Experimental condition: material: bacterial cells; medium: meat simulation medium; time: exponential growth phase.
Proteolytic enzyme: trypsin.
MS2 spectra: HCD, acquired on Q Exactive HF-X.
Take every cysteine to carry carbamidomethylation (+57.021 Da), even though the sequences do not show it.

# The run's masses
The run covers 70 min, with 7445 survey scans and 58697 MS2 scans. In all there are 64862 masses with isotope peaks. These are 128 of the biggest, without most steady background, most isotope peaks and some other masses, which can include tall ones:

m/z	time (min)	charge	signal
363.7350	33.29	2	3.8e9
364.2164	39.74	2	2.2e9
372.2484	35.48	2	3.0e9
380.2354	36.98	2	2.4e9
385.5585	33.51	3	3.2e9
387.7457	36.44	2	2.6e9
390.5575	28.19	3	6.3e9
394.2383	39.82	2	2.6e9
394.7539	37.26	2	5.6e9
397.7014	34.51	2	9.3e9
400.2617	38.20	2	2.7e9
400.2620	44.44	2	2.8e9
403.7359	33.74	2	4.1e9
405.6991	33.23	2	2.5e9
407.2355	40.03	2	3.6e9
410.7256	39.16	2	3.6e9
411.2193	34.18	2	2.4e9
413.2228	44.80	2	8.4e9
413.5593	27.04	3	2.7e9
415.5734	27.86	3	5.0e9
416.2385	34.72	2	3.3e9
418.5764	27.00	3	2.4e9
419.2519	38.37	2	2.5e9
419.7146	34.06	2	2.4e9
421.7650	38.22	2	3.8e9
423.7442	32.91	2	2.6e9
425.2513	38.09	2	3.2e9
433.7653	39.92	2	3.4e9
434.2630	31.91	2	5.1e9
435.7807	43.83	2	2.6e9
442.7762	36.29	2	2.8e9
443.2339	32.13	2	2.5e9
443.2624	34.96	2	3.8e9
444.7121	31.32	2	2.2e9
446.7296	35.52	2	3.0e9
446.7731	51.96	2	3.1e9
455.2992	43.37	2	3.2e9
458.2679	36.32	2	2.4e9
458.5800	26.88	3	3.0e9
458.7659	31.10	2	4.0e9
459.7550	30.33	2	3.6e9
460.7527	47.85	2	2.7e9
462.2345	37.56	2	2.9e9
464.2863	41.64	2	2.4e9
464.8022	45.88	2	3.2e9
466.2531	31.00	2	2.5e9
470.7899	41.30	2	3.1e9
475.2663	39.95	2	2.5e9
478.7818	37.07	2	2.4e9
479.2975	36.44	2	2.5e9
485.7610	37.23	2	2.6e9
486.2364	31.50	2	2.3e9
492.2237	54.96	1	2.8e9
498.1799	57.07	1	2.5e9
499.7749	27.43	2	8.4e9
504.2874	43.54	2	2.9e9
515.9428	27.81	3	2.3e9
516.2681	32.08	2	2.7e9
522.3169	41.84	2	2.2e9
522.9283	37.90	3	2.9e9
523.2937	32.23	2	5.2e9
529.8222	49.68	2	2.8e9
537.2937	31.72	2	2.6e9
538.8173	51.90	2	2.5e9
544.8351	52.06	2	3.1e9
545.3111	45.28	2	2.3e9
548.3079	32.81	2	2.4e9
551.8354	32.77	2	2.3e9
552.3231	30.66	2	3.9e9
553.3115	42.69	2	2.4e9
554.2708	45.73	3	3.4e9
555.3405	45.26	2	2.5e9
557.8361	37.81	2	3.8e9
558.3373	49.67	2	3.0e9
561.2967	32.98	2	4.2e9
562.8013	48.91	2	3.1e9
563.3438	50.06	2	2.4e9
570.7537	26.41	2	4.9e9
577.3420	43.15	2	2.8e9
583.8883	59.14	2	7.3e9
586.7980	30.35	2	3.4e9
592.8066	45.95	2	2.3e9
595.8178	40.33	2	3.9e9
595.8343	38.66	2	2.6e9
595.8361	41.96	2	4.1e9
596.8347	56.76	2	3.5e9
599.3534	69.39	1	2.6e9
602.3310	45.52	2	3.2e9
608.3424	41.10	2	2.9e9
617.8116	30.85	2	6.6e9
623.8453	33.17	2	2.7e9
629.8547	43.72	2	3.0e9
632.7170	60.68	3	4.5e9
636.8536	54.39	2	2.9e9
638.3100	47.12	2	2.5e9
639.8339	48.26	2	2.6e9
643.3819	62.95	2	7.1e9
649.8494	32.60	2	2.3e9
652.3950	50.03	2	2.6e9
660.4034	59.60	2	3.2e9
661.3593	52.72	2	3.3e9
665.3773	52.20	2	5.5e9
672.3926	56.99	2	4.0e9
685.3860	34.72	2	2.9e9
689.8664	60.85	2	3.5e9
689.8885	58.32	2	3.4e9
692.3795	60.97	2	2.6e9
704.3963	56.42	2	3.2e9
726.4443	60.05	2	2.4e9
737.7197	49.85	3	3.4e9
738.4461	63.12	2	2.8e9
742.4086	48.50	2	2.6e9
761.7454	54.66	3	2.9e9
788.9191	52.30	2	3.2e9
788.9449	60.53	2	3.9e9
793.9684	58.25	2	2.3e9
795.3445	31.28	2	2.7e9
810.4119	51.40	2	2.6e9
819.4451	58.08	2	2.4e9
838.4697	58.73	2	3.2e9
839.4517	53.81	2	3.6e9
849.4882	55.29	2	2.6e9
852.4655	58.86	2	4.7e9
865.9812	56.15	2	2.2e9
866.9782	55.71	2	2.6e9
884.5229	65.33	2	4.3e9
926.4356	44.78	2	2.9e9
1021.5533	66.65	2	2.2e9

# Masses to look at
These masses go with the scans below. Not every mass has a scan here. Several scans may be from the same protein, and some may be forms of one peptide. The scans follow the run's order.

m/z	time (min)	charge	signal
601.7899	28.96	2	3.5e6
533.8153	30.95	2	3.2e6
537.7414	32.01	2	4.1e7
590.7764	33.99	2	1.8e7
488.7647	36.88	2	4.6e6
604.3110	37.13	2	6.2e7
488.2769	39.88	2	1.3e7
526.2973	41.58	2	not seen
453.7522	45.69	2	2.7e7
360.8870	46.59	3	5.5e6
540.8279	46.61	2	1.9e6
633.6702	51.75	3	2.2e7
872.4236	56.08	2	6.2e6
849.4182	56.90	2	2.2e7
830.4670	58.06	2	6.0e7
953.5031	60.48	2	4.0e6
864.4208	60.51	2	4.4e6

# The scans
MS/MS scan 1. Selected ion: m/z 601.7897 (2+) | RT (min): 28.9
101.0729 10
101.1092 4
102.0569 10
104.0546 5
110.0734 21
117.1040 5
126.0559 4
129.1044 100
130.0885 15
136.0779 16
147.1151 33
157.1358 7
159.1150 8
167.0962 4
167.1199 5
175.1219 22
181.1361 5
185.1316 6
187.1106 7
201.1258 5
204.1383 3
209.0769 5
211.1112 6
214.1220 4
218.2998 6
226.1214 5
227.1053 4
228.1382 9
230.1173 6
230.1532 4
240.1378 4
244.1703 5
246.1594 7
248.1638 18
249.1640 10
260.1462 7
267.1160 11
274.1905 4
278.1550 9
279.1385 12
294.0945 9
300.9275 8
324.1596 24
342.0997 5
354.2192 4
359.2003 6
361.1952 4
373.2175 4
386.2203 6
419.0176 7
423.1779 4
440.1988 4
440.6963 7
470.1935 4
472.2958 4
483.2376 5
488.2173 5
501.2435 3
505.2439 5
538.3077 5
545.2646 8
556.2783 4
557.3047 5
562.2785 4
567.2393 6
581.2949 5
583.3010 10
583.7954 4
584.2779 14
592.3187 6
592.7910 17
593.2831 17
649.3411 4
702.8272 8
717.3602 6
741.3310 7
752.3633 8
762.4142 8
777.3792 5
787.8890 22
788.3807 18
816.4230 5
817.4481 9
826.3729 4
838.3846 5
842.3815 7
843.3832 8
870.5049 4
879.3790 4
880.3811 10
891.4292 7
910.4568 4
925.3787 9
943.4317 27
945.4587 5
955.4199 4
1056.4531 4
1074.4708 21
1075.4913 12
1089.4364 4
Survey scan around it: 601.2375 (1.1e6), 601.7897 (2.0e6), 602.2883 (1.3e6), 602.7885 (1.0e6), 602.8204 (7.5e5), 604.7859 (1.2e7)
Annotation:
| m/z | ion |
|---|---|
| 101.1092 | a1 |
| 102.0569 | Imm-E |
| 104.0546 | Imm-M |
| 129.1044 | y1-18 |
| 130.0885 | y1-17 |
| 147.1151 | y1 |
| 230.1532 | y2-18 |
| 248.1638 | y2 |
| 260.1462 | b2 |
| 359.2003 | y3-18 |
| 361.1952 | b3 |
| 581.2949 | y5 |
| 592.7910 | precursor-18(2+) |
| 593.2831 | precursor-17(2+) |
| 741.3310 | y6 |
| 826.3729 | b7 |
| 842.3815 | y7 |
| 843.3832 | y7 M+1 |
| 943.4317 | y8 |
| 955.4199 | b8 |
| 1056.4531 | b9 |
| 1074.4708 | y9 |
Best candidate: KMTTCGFETK - very strong, 99%
Source protein: Uncharacterized protein (BTBSAS_40052, A0A2X0QXV9)

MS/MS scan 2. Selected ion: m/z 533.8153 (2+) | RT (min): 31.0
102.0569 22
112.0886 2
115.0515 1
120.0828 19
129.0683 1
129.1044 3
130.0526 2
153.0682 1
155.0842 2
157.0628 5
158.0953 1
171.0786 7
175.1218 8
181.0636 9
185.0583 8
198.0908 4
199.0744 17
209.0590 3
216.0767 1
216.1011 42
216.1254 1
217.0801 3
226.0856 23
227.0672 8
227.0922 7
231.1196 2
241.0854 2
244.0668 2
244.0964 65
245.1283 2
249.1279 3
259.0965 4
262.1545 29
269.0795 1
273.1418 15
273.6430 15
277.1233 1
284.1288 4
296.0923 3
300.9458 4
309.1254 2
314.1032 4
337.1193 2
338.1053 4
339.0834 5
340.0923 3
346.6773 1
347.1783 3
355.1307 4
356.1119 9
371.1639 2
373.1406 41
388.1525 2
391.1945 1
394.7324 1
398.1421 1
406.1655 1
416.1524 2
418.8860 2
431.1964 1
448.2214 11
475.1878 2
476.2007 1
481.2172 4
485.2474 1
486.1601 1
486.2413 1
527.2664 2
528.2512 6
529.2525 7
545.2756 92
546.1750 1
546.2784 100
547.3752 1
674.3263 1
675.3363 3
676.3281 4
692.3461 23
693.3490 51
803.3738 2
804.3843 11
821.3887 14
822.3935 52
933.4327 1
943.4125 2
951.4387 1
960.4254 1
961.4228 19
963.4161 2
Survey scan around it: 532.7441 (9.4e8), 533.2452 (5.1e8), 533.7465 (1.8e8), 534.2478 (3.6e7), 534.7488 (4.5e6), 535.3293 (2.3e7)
Annotation: -
Best candidate: not identified

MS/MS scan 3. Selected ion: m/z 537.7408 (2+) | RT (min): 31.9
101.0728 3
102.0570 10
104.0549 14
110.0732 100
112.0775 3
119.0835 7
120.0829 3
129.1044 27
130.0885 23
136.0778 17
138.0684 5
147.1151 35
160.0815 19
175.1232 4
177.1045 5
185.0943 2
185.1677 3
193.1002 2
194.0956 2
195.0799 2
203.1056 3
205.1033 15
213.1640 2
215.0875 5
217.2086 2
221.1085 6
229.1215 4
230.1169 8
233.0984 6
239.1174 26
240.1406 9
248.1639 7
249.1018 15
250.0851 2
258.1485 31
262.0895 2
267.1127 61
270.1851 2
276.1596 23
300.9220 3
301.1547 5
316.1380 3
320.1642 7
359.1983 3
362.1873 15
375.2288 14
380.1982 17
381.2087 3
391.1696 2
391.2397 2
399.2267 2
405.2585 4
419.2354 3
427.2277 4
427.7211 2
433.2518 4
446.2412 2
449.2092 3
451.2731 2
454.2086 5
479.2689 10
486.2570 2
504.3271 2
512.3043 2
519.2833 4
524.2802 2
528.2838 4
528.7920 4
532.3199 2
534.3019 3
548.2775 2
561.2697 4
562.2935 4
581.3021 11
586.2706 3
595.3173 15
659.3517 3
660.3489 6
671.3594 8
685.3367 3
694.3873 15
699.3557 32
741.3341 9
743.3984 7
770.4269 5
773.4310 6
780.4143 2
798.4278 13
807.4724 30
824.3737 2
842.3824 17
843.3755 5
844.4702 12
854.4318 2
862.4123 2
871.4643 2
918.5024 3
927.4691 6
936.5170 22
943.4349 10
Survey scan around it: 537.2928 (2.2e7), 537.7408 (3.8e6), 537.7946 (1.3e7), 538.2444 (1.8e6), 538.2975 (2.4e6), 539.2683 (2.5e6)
Relative to scan 1, this peptide measures about 128.10 Da lighter. Shared peaks include scan 1's y1, y2, y5, y6, y7 and y8. Moved by the same mass: scan 1's b3 to 233.0984 (b2 here).
Annotation:
| m/z | ion |
|---|---|
| 102.0570 | Imm-E |
| 104.0549 | Imm-M |
| 120.0829 | Imm-F |
| 129.1044 | y1-18 |
| 130.0885 | y1-17 |
| 147.1151 | y1 |
| 205.1033 | a2 |
| 215.0875 | b2-18 |
| 233.0984 | b2 |
| 248.1639 | y2 |
| 316.1380 | b3-18 |
| 359.1983 | y3-18 |
| 524.2802 | y4 |
| 581.3021 | y5 |
| 741.3341 | y6 |
| 824.3737 | y7-18 |
| 842.3824 | y7 |
| 943.4349 | y8 |
Best candidate: MTTCGFETK - very strong, 99%
Source protein: Uncharacterized protein (BTBSAS_40052, A0A2X0QXV9)
Likely also present: HEIVGYVEK, charge 2, m/z 537.29; its peaks: b2 267.1127, y2 276.1596, y3 375.2288, b3 380.1982, b4 479.2689, y5 595.3173, y6 694.3873, b6 699.3557, b7 798.4278, y7 807.4724, b8 927.4691, y8 936.5170

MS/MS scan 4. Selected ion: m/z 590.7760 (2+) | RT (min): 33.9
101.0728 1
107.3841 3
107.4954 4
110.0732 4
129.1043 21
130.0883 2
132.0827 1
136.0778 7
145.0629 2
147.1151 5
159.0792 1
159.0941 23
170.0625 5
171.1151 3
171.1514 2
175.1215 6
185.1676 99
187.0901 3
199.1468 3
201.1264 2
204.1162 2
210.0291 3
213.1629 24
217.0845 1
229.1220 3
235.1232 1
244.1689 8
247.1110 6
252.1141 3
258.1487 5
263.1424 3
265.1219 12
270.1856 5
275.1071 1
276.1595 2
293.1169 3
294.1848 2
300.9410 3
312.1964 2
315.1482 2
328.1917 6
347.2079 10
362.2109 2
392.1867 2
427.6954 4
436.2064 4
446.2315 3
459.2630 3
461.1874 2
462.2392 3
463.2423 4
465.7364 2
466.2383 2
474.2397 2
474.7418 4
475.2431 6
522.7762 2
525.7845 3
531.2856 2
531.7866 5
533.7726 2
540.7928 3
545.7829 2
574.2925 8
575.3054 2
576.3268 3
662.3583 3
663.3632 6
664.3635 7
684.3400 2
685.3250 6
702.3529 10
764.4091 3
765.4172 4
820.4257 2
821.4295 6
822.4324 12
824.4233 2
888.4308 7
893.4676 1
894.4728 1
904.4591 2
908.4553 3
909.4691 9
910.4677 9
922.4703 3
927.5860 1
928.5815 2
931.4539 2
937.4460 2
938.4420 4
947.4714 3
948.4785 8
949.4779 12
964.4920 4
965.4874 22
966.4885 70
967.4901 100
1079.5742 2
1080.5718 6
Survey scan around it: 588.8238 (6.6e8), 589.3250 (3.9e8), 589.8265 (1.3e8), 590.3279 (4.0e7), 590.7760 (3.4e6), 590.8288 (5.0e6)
Annotation:
| m/z | ion |
|---|---|
| 101.0728 | Imm-Q |
| 129.1043 | y1-18 |
| 130.0883 | y1-17 |
| 136.0778 | Imm-Y |
| 147.1151 | y1 |
| 159.0941 | Imm-W |
| 244.1689 | y2 |
| 265.1219 | a2 |
| 275.1071 | b2-18 |
| 293.1169 | b2 |
| 328.1917 | y3-17 |
| 436.2064 | y7-17(2+) |
| 459.2630 | y4 |
| 461.1874 | b3-18 |
| 574.2925 | y5 |
| 684.3400 | y6-18 |
| 685.3250 | y6-17 |
| 702.3529 | y6 |
| 888.4308 | y7 |
Best candidate: EYWQDNTPK - very strong, 99%
Source protein: DNA mismatch repair protein MutH (CNY62_00600, A0A291KD57)

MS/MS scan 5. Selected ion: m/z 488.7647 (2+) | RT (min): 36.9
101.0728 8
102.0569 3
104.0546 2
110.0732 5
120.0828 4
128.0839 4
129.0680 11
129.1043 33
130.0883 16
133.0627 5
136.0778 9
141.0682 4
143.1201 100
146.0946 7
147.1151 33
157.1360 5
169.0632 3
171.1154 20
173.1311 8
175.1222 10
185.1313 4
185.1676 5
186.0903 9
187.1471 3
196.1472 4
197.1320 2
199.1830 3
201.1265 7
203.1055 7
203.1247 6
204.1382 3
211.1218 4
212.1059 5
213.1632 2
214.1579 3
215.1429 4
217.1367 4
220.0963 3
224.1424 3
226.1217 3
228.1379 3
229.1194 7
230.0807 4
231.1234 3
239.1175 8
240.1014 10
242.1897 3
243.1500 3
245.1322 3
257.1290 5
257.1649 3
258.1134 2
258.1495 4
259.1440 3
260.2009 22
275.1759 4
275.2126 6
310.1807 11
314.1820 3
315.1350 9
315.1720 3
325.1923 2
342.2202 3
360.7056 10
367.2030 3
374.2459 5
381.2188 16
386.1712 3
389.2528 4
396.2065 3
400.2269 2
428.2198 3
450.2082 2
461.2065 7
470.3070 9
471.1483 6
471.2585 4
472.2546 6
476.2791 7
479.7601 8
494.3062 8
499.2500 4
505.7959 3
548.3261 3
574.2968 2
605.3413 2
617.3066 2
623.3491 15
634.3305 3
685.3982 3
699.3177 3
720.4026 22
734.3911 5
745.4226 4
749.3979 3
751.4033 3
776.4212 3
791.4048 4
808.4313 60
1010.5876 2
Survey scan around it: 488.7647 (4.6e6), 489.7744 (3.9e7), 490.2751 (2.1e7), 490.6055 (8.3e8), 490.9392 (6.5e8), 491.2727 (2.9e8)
Annotation:
| m/z | ion |
|---|---|
| 101.0728 | a1 |
| 102.0569 | Imm-E |
| 120.0828 | Imm-F |
| 129.1043 | y1-18 |
| 130.0883 | y1-17 |
| 147.1151 | y1 |
| 239.1175 | b2-18 |
| 240.1014 | b2-17 |
| 242.1897 | y2-18 |
| 257.1290 | b2 |
| 260.2009 | y2 |
| 360.7056 | y6(2+) |
| 461.2065 | int(PFSE) |
| 476.2791 | y4 |
| 479.7601 | precursor-18(2+) |
| 574.2968 | int(PFSEI) |
| 605.3413 | y5-18 |
| 623.3491 | y5 |
| 699.3177 | b6-18 |
| 720.4026 | y6 |
Best candidate: QQPFSEIK - very strong, 99%
Source protein: DNA mismatch repair protein MutH (CNY62_00600, A0A291KD57)

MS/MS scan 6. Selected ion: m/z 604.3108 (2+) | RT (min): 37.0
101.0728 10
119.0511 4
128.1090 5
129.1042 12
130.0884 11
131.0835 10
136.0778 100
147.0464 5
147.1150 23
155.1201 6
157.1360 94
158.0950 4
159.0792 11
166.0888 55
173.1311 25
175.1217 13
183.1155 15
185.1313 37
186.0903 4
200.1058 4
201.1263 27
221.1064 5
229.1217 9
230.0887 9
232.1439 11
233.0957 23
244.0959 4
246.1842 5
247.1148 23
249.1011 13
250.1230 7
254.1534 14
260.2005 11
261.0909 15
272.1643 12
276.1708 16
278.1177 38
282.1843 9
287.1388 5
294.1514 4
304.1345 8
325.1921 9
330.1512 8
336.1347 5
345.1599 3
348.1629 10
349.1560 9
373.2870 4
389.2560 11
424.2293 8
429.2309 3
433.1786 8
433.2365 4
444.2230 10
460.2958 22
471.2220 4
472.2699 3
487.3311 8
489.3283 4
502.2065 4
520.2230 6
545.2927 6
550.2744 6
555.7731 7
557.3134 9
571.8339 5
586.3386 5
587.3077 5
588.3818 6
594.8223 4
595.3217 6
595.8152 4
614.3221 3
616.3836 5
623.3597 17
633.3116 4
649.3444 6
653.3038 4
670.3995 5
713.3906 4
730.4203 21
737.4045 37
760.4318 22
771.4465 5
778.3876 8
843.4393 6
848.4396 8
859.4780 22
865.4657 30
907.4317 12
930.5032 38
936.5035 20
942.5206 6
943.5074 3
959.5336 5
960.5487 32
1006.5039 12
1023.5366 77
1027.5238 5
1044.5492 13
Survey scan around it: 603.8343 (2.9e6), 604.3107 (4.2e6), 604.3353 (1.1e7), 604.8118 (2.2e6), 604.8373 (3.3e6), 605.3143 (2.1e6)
Annotation:
| m/z | ion |
|---|---|
| 101.0728 | Imm-Q |
| 158.0950 | y1-17 |
| 175.1217 | y1 |
| 221.1064 | a2 |
| 232.1439 | y2 |
| 249.1011 | b2 |
| 336.1347 | b3 |
| 444.2230 | y4 |
| 520.2230 | b5-18 |
| 557.3134 | y5 |
| 633.3116 | b6-18 |
| 670.3995 | y6 |
| 771.4465 | y7 |
| 843.4393 | b8-18 |
| 959.5336 | y9 |
Best candidate: [Gln->pyro-Glu]-QHSTTILPDGR - strong, 90% or VTVEEVNAAM[Oxidation]K picked at isotope +1 - very weak, 10%
Different peptides fit this precursor.
Source protein: DNA mismatch repair protein MutH (CNY62_00600, A0A291KD57)
Likely also present: VM[Oxidation]TVGDTQLVK, charge 2, m/z 603.83; its peaks: y1 147.1150, y2 246.1842, b2 247.1148, b3 348.1629, y4 487.3311, y5 588.3818, y7 760.4318, y9 960.5487

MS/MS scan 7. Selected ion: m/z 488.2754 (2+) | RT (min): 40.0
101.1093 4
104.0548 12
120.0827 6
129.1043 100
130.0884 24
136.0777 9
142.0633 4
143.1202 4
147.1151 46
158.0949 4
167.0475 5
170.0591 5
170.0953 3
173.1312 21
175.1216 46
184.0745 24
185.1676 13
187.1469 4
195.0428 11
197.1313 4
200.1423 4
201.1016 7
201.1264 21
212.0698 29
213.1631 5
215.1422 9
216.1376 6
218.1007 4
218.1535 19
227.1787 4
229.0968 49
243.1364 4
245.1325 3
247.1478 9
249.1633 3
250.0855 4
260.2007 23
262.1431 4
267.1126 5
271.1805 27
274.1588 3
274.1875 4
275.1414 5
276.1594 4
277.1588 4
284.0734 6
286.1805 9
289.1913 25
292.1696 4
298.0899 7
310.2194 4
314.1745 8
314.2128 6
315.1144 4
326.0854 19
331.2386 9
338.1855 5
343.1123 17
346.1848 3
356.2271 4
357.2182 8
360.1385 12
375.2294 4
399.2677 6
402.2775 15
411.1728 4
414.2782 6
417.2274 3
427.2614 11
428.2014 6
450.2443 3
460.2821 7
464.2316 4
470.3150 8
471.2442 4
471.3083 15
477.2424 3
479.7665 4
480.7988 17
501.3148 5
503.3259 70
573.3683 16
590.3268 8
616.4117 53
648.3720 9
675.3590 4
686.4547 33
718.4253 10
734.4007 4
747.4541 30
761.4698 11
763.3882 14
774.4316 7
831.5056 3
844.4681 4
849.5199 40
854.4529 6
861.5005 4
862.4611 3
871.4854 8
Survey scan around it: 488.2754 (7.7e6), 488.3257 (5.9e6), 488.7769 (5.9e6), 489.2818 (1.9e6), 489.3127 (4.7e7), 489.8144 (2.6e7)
Annotation:
| m/z | ion |
|---|---|
| 101.1093 | Imm-K |
| 104.0548 | Imm-M |
| 129.1043 | y1-18 |
| 130.0884 | y1-17 |
| 147.1151 | y1 |
| 200.1423 | y2-18 |
| 201.1016 | a2 |
| 201.1264 | y2-17 |
| 212.0698 | b2-17 |
| 218.1535 | y2 |
| 229.0968 | b2 |
| 271.1805 | y3-18 |
| 286.1805 | int(TLA) |
| 289.1913 | y3 |
| 343.1123 | b3-17 |
| 346.1848 | int(MIT) |
| 357.2182 | int(TLAA) |
| 360.1385 | b3 |
| 399.2677 | int(ITLA) |
| 402.2775 | y4 |
| 479.7665 | precursor-17(2+) |
| 503.3259 | y5 |
| 616.4117 | y6 |
| 747.4541 | y7 |
| 844.4681 | y8-17 |
| 861.5005 | y8 |
Best candidate: NNMITLAAK - very strong, 99%
Source protein: DNA mismatch repair protein MutH (CNY62_00600, A0A291KD57)

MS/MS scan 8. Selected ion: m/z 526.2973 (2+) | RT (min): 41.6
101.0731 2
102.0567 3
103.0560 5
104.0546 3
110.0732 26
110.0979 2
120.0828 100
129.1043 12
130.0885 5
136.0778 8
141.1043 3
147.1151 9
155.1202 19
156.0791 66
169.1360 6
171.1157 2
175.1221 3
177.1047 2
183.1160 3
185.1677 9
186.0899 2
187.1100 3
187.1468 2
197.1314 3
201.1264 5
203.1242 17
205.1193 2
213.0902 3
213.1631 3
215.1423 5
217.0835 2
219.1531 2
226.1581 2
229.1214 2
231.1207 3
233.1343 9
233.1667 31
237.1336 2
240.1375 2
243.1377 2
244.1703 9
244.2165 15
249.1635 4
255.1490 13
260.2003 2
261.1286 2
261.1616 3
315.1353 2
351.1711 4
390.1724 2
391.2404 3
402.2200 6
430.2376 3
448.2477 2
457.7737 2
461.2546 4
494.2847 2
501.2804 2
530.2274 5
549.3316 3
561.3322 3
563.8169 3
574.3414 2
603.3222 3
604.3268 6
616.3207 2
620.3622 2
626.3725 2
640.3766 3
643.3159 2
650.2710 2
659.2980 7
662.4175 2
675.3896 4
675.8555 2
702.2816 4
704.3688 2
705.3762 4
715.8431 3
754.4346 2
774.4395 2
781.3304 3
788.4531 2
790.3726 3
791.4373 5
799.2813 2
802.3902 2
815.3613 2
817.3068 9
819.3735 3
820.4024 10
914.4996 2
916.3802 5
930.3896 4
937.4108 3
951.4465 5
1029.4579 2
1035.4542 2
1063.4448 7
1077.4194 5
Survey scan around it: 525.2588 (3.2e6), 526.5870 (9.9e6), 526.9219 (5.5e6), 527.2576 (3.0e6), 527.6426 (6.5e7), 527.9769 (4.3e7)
Annotation:
| m/z | ion |
|---|---|
| 102.0567 | Imm-E |
| 104.0546 | Imm-M |
| 129.1043 | y1-18 |
| 130.0885 | y1-17 |
| 147.1151 | y1 |
| 197.1314 | b2-64 |
| 233.1343 | a2 |
| 260.2003 | y2 |
| 261.1286 | b2 |
| 390.1724 | b3 |
| 549.3316 | y5 |
| 662.4175 | y6 |
| 774.4395 | y7-17 |
Best candidate: M[Oxidation]IEISTTIK - strong, 90%
Source protein: Peptidase U32 (yrrN, A0A1D2L7X8)

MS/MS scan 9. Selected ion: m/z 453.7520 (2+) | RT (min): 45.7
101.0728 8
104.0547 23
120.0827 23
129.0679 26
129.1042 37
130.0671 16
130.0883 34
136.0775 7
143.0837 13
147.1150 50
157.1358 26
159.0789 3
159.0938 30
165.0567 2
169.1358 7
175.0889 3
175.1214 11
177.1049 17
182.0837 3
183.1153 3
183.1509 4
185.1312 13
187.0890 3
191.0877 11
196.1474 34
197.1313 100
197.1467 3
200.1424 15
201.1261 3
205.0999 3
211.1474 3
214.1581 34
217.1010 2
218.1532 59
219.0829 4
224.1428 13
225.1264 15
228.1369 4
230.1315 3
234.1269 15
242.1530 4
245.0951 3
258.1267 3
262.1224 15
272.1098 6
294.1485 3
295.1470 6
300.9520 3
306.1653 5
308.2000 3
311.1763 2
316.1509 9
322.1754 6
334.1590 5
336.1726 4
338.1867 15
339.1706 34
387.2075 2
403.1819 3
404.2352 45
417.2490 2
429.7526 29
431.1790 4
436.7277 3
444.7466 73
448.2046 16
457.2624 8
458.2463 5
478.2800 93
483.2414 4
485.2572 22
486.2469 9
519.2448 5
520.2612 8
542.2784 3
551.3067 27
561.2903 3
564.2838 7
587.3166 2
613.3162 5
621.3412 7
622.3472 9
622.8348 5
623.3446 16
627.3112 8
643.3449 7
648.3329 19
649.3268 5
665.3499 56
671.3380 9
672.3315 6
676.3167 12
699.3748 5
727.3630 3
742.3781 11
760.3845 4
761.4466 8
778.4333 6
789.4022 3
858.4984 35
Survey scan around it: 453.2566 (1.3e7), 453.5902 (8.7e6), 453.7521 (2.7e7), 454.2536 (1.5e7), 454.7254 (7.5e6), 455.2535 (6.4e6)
Annotation:
| m/z | ion |
|---|---|
| 101.0728 | a1 |
| 120.0827 | Imm-F |
| 129.1042 | y1-18 |
| 130.0883 | y1-17 |
| 147.1150 | y1 |
| 159.0938 | Imm-W |
| 200.1424 | y2-18 |
| 201.1261 | y2-17 |
| 214.1581 | a2 |
| 218.1532 | y2 |
| 224.1428 | b2-18 |
| 225.1264 | b2-17 |
| 228.1369 | int(IN) |
| 230.1315 | int(WA-28) |
| 234.1269 | int(NF-28) |
| 242.1530 | b2 |
| 258.1267 | int(WA) |
| 262.1224 | int(NF) |
| 306.1653 | int(FW-28) |
| 334.1590 | int(FW) |
| 338.1867 | b3-18 |
| 339.1706 | b3-17 |
| 387.2075 | y3-17 |
| 404.2352 | y3 |
| 444.7466 | precursor-18(2+) |
| 448.2046 | int(NFW) |
| 485.2572 | b4-18 |
| 486.2469 | b4-17 |
| 519.2448 | int(NFWA) |
| 551.3067 | y4 |
| 561.2903 | int(INFW) |
| 665.3499 | y5 |
| 671.3380 | b5-18 |
| 742.3781 | b6-18 |
| 760.3845 | b6 |
| 778.4333 | y6 |
Best candidate: QINFWAK - very strong, 99%
Source protein: Peptidase U32 (yrrN, A0A1D2L7X8)

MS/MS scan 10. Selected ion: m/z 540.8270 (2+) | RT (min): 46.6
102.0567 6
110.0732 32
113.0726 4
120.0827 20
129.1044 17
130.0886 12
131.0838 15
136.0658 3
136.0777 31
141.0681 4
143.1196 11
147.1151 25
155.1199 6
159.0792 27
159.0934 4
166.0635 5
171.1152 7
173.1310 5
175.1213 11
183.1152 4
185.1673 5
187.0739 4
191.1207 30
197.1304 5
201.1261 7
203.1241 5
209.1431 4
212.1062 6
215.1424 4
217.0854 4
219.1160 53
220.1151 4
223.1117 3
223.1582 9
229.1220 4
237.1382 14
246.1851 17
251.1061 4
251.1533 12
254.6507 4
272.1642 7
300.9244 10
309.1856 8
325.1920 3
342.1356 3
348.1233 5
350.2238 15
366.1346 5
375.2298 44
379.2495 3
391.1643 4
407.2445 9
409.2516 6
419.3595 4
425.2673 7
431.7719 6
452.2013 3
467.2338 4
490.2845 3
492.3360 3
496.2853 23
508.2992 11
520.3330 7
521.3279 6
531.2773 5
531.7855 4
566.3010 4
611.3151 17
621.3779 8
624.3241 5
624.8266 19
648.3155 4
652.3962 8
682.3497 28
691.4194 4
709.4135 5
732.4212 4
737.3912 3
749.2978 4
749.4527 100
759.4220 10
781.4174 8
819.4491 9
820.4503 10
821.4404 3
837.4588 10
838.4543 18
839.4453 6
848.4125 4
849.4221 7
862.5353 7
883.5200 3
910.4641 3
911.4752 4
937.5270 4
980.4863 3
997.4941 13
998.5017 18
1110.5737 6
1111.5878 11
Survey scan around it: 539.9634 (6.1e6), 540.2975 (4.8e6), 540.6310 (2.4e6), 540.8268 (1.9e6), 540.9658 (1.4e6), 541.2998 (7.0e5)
Annotation:
| m/z | ion |
|---|---|
| 110.0732 | Imm-H |
| 120.0827 | Imm-F |
| 175.1213 | y1 |
| 191.1207 | a2 |
| 219.1160 | b2 |
| 325.1920 | int(IPN) |
| 375.2298 | y6(2+) |
| 425.2673 | y3 |
| 431.7719 | y7(2+) |
| 521.3279 | y4-17 |
| 652.3962 | y5 |
| 732.4212 | y6-17 |
| 749.4527 | y6 |
| 862.5353 | y7 |
Best candidate: AFIPNIHIR - very strong, 98%
Source protein: DNA mismatch repair protein MutH (CNY62_00600, A0A291KD57)
Likely also present: TGLVHISEVADSYVK, charge 3, m/z 539.96; its peaks: y1 147.1151, b2 159.0792, y2 246.1851, b3 272.1642, y3 409.2516, y4 496.2853, y5 611.3151, b6 621.3779, y6 682.3497, y7 781.4174, b8 837.4588, y8 910.4641, y9 997.4941

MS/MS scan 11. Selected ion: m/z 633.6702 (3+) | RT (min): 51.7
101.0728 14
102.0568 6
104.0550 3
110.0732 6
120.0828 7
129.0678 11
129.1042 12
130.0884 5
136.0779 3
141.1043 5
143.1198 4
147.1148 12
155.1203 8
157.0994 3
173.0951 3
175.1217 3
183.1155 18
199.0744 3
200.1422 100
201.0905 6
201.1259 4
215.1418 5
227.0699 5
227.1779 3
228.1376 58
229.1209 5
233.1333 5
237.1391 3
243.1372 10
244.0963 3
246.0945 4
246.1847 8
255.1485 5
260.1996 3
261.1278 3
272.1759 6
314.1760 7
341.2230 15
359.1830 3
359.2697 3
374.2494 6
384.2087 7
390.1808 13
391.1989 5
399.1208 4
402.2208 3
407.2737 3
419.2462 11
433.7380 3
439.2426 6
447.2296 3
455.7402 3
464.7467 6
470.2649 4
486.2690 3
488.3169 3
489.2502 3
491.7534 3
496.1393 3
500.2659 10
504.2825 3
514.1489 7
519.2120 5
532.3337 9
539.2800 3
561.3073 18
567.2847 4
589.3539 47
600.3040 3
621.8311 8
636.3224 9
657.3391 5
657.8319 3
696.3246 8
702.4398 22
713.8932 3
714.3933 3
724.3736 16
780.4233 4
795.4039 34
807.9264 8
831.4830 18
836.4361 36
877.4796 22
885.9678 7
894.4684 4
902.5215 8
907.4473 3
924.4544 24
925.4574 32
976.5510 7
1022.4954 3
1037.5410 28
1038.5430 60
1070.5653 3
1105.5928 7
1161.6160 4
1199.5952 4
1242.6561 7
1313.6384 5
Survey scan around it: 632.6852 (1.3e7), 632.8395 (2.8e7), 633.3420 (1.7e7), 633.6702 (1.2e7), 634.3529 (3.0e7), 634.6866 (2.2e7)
Annotation:
| m/z | ion |
|---|---|
| 101.0728 | a2 |
| 102.0568 | Imm-E |
| 104.0550 | Imm-M |
| 110.0732 | Imm-H |
| 129.0678 | b2 |
| 129.1042 | y1-18 |
| 130.0884 | y1-17 |
| 136.0779 | Imm-Y |
| 147.1148 | y1 |
| 200.1422 | a3 |
| 228.1376 | b3 |
| 246.0945 | int(GGM) |
| 246.1847 | y2 |
| 359.1830 | int(GGML) |
| 359.2697 | y3 |
| 439.2426 | y7(2+) |
| 488.3169 | y4 |
| 519.2120 | int(PYEE) |
| 621.8311 | y10(2+) |
| 713.8932 | y12(2+) |
| 714.3933 | y12(2+) M+1 |
| 780.4233 | y6 |
| 807.9264 | y14(2+) |
| 836.4361 | y15(2+) |
| 877.4796 | y7 |
| 885.9678 | y16(2+) |
| 976.5510 | y8 |
| 1105.5928 | y9 |
| 1242.6561 | y10 |
Best candidate: GAVGGMLAHEVPYEELVK - very strong, 99%
Source protein: Peptidase U32 (yrrN, A0A1D2L7X8)
Likely also present: NILEAYGLTRD, charge 2, m/z 632.84; its peaks: b3 341.2230, y3 391.1989, b4 470.2649, y4 504.2825, y5 561.3073, y6 724.3736, y8 924.4544, y9 1037.5410

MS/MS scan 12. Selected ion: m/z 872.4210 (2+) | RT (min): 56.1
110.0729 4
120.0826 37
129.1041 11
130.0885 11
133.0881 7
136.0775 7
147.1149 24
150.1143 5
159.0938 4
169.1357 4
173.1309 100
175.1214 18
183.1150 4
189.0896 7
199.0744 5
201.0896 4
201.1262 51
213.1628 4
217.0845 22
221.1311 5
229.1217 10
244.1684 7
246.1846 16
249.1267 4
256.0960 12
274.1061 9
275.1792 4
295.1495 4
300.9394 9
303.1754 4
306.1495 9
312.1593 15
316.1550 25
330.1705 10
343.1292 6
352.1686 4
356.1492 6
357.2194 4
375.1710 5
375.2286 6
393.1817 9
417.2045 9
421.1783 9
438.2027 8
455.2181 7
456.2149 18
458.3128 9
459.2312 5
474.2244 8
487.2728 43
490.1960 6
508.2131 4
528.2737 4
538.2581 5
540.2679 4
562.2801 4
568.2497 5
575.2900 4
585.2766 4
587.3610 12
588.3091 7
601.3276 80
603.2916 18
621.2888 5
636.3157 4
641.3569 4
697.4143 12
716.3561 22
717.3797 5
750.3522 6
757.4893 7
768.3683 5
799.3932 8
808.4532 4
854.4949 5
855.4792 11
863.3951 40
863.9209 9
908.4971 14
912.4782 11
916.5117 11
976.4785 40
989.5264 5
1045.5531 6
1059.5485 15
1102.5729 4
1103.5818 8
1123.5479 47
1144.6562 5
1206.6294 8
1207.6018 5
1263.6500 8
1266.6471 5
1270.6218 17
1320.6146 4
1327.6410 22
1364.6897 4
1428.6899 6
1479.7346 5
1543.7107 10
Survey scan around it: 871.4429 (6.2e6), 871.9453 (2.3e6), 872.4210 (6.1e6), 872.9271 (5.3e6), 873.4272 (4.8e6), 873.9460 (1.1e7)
Annotation:
| m/z | ion |
|---|---|
| 120.0826 | Imm-F |
| 129.1041 | y1-18 |
| 130.0885 | y1-17 |
| 147.1149 | y1 |
| 173.1309 | a2 |
| 183.1150 | b2-18 |
| 189.0896 | int(DT-28) |
| 199.0744 | int(DT-18) |
| 201.1262 | b2 |
| 217.0845 | int(DT) |
| 229.1217 | int(ID) |
| 246.1846 | y2 |
| 256.0960 | int(DTG-18) |
| 274.1061 | int(DTG) |
| 295.1495 | int(FF) |
| 306.1495 | int(TGF) |
| 312.1593 | int(IDT-18) |
| 316.1550 | b3 |
| 330.1705 | int(IDT) |
| 352.1686 | int(GFF) |
| 356.1492 | int(PEE) |
| 357.2194 | y3-18 |
| 375.2286 | y3 |
| 417.2045 | b4 |
| 421.1783 | int(DTGF) |
| 455.2181 | int(PEEV) |
| 456.2149 | b5-18 |
| 474.2244 | b5 |
| 562.2801 | y9(2+) |
| 601.3276 | y5 |
| 603.2916 | b6-18 |
| 716.3561 | y6 |
| 750.3522 | b7-18 |
| 768.3683 | b7 |
| 799.3932 | y7-64 |
| 863.3951 | y7 |
| 912.4782 | y8-64 |
| 976.4785 | y8 |
| 1059.5485 | y9-64 |
| 1123.5479 | y9 |
| 1263.6500 | y11-64 |
| 1270.6218 | y10 |
| 1327.6410 | y11 |
| 1364.6897 | y12-64 |
| 1428.6899 | y12 |
| 1543.7107 | y13 |
Best candidate: SIDTGFFLM[Oxidation]DPEEVK - very strong, 99%
Source protein: Peptidase U32 (yrrN, A0A1D2L7X8)

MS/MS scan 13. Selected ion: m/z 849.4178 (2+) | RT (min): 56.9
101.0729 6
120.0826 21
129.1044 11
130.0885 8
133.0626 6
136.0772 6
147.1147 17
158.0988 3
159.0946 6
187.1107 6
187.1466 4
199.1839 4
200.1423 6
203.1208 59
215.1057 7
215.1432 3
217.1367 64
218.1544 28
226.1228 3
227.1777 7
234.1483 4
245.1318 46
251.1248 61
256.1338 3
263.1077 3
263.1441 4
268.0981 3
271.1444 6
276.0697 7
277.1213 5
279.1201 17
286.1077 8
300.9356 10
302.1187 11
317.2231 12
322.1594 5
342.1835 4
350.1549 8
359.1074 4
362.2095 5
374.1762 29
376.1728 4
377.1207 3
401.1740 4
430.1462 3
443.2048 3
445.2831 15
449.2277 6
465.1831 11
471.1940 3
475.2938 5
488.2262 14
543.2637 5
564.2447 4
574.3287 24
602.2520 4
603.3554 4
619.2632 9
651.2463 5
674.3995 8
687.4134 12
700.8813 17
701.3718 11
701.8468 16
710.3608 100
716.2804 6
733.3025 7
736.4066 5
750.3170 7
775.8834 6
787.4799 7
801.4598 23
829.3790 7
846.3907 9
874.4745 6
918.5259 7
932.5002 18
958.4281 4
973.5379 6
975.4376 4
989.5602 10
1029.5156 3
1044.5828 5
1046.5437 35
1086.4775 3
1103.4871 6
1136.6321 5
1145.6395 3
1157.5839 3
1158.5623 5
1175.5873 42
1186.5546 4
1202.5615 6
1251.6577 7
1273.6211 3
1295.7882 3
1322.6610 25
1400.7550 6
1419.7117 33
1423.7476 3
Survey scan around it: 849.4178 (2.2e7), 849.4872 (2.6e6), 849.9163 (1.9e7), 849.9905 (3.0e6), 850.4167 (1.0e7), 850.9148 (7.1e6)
Annotation:
| m/z | ion |
|---|---|
| 101.0729 | Imm-Q |
| 120.0826 | Imm-F |
| 129.1044 | y1-18 |
| 130.0885 | y1-17 |
| 147.1147 | y1 |
| 200.1423 | y2-18 |
| 217.1367 | int(PF-28) |
| 218.1544 | y2 |
| 245.1318 | int(PF) |
| 251.1248 | a2 |
| 277.1213 | int(FE) |
| 279.1201 | b2 |
| 317.2231 | y3 |
| 374.1762 | int(PFE) |
| 376.1728 | b3 |
| 445.2831 | y4 |
| 488.2262 | int(MNIE) |
| 574.3287 | y5 |
| 619.2632 | int(PFENM) |
| 687.4134 | y6 |
| 701.8468 | y12-17(2+) |
| 710.3608 | y12(2+) |
| 733.3025 | int(PFENMN) |
| 775.8834 | y13(2+) |
| 801.4598 | y7 |
| 932.5002 | y8 |
| 1029.5156 | y9-17 |
| 1046.5437 | y9 |
| 1157.5839 | y10-18 |
| 1158.5623 | y10-17 |
| 1175.5873 | y10 |
| 1322.6610 | y11 |
| 1419.7117 | y12 |
Best candidate: FMPFENMNIEQVAK - very strong, 99%
Source protein: DNA mismatch repair protein MutH (CNY62_00600, A0A291KD57)
Likely also present: DCTADFAMLAQLQSK, charge 2, m/z 849.90; its peaks: y2 234.1483, b2 276.0697, y3 362.2095, b3 377.1207, y4 475.2938, y5 603.3554, y7 787.4799, y8 918.5259, y9 989.5602, y10 1136.6321, y11 1251.6577, y13 1423.7476

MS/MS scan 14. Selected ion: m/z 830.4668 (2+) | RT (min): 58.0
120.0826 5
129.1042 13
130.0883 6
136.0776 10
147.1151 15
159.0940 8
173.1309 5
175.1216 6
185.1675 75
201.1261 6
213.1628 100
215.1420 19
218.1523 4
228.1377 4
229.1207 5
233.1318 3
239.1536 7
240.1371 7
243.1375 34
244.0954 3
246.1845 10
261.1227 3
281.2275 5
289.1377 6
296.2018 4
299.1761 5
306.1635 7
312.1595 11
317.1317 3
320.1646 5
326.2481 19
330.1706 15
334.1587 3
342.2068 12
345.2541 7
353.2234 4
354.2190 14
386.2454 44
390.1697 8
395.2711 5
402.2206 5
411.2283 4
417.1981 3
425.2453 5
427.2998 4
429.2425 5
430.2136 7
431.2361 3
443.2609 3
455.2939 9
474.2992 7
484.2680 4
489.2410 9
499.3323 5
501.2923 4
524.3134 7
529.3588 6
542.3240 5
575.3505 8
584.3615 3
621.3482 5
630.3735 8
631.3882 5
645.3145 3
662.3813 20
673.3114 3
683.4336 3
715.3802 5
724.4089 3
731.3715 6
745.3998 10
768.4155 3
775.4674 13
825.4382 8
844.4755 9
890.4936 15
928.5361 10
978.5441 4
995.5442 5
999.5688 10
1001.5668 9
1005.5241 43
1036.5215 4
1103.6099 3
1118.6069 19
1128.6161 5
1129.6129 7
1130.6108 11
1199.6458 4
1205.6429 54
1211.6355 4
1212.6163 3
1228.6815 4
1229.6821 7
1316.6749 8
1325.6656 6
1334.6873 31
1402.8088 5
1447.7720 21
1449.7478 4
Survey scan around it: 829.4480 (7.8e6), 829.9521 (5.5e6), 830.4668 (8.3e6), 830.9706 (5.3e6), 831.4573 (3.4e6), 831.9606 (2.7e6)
Annotation:
| m/z | ion |
|---|---|
| 129.1042 | y1-18 |
| 130.0883 | y1-17 |
| 147.1151 | y1 |
| 173.1309 | int(SL-28) |
| 185.1675 | a2 |
| 201.1261 | int(SL) |
| 213.1628 | b2 |
| 215.1420 | int(IE-28) |
| 229.1207 | int(LD) |
| 243.1375 | int(IE) |
| 246.1845 | y2 |
| 312.1595 | int(IES-18) |
| 326.2481 | b3 |
| 330.1706 | int(IES) |
| 342.2068 | int(VIE) |
| 345.2541 | y3 |
| 427.2998 | a4 |
| 429.2425 | int(VIES) |
| 455.2939 | b4 |
| 474.2992 | y4 |
| 524.3134 | b5-18 |
| 542.3240 | b5 |
| 575.3505 | y5 |
| 662.3813 | y6 |
| 715.3802 | y13-18(2+) |
| 775.4674 | y7 |
| 890.4936 | y8 |
| 1005.5241 | y9 |
| 1118.6069 | y10 |
| 1205.6429 | y11 |
| 1316.6749 | y12-18 |
| 1334.6873 | y12 |
| 1447.7720 | y13 |
Best candidate: LVIESLDDLSTEVVK - very strong, 99%
Source protein: Uncharacterized protein (BTBSAS_40052, A0A2X0QXV9)

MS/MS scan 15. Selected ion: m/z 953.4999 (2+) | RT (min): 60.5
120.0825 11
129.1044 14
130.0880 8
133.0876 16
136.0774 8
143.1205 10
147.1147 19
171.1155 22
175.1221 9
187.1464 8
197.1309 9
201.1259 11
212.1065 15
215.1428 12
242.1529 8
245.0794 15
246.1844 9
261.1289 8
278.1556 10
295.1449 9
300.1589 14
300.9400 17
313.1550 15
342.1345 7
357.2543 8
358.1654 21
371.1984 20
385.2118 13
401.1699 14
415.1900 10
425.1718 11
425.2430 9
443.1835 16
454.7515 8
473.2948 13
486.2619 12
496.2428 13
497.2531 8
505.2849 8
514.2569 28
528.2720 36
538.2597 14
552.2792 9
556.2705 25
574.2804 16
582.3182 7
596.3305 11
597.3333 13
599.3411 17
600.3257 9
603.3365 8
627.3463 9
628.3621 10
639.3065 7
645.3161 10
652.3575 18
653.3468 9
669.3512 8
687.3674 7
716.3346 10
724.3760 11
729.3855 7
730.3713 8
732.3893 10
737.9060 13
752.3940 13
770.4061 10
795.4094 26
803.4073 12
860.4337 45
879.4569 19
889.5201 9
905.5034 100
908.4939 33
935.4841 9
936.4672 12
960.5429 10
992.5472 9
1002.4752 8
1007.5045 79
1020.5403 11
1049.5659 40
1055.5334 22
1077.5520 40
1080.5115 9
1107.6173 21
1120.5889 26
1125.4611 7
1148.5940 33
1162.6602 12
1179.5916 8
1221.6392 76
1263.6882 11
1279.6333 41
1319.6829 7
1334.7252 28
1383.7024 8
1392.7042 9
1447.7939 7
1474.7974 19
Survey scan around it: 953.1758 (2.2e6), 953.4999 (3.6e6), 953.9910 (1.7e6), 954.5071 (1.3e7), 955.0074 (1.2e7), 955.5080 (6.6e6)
Annotation:
| m/z | ion |
|---|---|
| 120.0825 | Imm-F |
| 129.1044 | y1-18 |
| 130.0880 | y1-17 |
| 143.1205 | a2 |
| 147.1147 | y1 |
| 171.1155 | b2 |
| 261.1289 | y2-17 |
| 278.1556 | y2 |
| 358.1654 | int(DEI) |
| 385.2118 | b4 |
| 401.1699 | int(GVDE) |
| 486.2619 | a5 |
| 496.2428 | b5-18 |
| 505.2849 | y4 |
| 514.2569 | b5 |
| 627.3463 | b6 |
| 652.3575 | y5 |
| 905.5034 | y8 |
| 1020.5403 | y9 |
| 1077.5520 | y10 |
| 1080.5115 | b11-18 |
| 1148.5940 | y11 |
| 1279.6333 | y12 |
| 1392.7042 | y13 |
Best candidate: IGVDEIMAGDPGVFQVMK - strong, 90%
Source protein: Peptidase U32 (yrrN, A0A1D2L7X8)

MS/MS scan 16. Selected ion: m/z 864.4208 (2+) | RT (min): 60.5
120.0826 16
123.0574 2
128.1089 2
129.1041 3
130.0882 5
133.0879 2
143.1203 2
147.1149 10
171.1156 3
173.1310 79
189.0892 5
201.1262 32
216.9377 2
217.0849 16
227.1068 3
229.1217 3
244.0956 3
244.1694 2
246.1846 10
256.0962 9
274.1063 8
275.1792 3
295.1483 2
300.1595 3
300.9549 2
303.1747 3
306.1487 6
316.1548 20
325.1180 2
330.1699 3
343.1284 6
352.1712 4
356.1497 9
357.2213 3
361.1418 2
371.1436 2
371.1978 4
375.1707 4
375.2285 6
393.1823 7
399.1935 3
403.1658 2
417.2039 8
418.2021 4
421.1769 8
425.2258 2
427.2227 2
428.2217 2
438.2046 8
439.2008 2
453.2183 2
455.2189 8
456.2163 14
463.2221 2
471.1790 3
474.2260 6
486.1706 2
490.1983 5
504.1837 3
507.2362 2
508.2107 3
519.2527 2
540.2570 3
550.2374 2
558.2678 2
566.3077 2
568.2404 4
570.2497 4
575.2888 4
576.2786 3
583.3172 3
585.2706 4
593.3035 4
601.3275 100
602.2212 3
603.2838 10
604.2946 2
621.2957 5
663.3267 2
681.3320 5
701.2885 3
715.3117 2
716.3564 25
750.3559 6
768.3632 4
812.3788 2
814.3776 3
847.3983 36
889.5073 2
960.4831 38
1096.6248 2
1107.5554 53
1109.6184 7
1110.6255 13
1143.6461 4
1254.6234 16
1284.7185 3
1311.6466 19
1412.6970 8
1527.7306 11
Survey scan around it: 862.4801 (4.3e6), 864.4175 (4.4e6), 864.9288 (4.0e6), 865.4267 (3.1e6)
Against scan 12, this peptide measures about 16.00 Da lighter. The peaks in common include that scan's b4, b5, b7, y1, y2, y3, y5 and y6. Moved by the same mass: that scan's y7 to 847.3983, y8 to 960.4831, y9 to 1107.5554, y10 to 1254.6234, y11 to 1311.6466.
Annotation:
| m/z | ion |
|---|---|
| 120.0826 | Imm-F |
| 129.1041 | y1-18 |
| 130.0882 | y1-17 |
| 147.1149 | y1 |
| 173.1310 | a2 |
| 189.0892 | int(DT-28) |
| 201.1262 | b2 |
| 217.0849 | int(DT) |
| 227.1068 | int(PE) |
| 229.1217 | int(ID) |
| 246.1846 | y2 |
| 256.0962 | int(DTG-18) |
| 274.1063 | int(DTG) |
| 295.1483 | int(FF) |
| 306.1487 | int(TGF) |
| 316.1548 | b3 |
| 330.1699 | int(IDT) |
| 352.1712 | int(GFF) |
| 356.1497 | int(PEE) |
| 357.2213 | y3-18 |
| 375.2285 | y3 |
| 399.1935 | b4-18 |
| 417.2039 | b4 |
| 421.1769 | int(DTGF) |
| 453.2183 | int(TGFF) |
| 455.2189 | int(PEEV) |
| 456.2163 | b5-18 |
| 471.1790 | int(DPEE) |
| 474.2260 | b5 |
| 507.2362 | int(FLMD) |
| 583.3172 | y5-18 |
| 593.3035 | a6 |
| 601.3275 | y5 |
| 603.2838 | b6-18 |
| 621.2957 | b6 |
| 716.3564 | y6 |
| 750.3559 | b7-18 |
| 768.3632 | b7 |
| 847.3983 | y7 |
| 960.4831 | y8 |
| 1107.5554 | y9 |
| 1254.6234 | y10 |
| 1311.6466 | y11 |
| 1412.6970 | y12 |
| 1527.7306 | y13 |
Best candidate: SIDTGFFLMDPEEVK - strong, 90%
Source protein: Peptidase U32 (yrrN, A0A1D2L7X8)

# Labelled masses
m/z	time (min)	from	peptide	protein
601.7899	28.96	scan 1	KMTTCGFETK	Uncharacterized protein (A0A2X0QXV9)
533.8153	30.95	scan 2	unknown	-
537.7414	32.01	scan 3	MTTCGFETK	Uncharacterized protein (A0A2X0QXV9)
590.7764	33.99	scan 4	EYWQDNTPK	DNA mismatch repair protein MutH (A0A291KD57)
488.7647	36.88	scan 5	QQPFSEIK	DNA mismatch repair protein MutH (A0A291KD57)
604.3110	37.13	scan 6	[Gln->pyro-Glu]-QHSTTILPDGR	DNA mismatch repair protein MutH (A0A291KD57)
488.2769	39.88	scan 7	NNMITLAAK	DNA mismatch repair protein MutH (A0A291KD57)
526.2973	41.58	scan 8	M[Oxidation]IEISTTIK	yrrN
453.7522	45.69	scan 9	QINFWAK	yrrN
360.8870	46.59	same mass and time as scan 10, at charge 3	AFIPNIHIR	DNA mismatch repair protein MutH (A0A291KD57)
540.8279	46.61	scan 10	AFIPNIHIR	DNA mismatch repair protein MutH (A0A291KD57)
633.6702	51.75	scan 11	GAVGGMLAHEVPYEELVK	yrrN
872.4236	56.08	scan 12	SIDTGFFLM[Oxidation]DPEEVK	yrrN
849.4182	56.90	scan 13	FMPFENMNIEQVAK	DNA mismatch repair protein MutH (A0A291KD57)
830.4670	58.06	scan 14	LVIESLDDLSTEVVK	Uncharacterized protein (A0A2X0QXV9)
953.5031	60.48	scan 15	IGVDEIMAGDPGVFQVMK	yrrN
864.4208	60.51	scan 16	SIDTGFFLMDPEEVK	yrrN

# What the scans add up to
- Scans 1, 3 and 14: 3 peptides of Uncharacterized protein (BTBSAS_40052, A0A2X0QXV9). These scans cover residues 31-40 and 76-90 of its 96 residues.
- Scans 4, 5, 6, 7, 10 and 13: 6 peptides of DNA mismatch repair protein MutH (CNY62_00600, A0A291KD57). These scans cover residues 105-113, 219-226, 271-284, 430-438, 440-448 and 454-464 of its 483 residues.
- Scans 8, 9, 11, 12, 15 and 16: 5 peptides of Peptidase U32 (yrrN, A0A1D2L7X8). These scans cover residues 1-9, 85-102, 123-129, 131-148 and 292-306 of its 306 residues.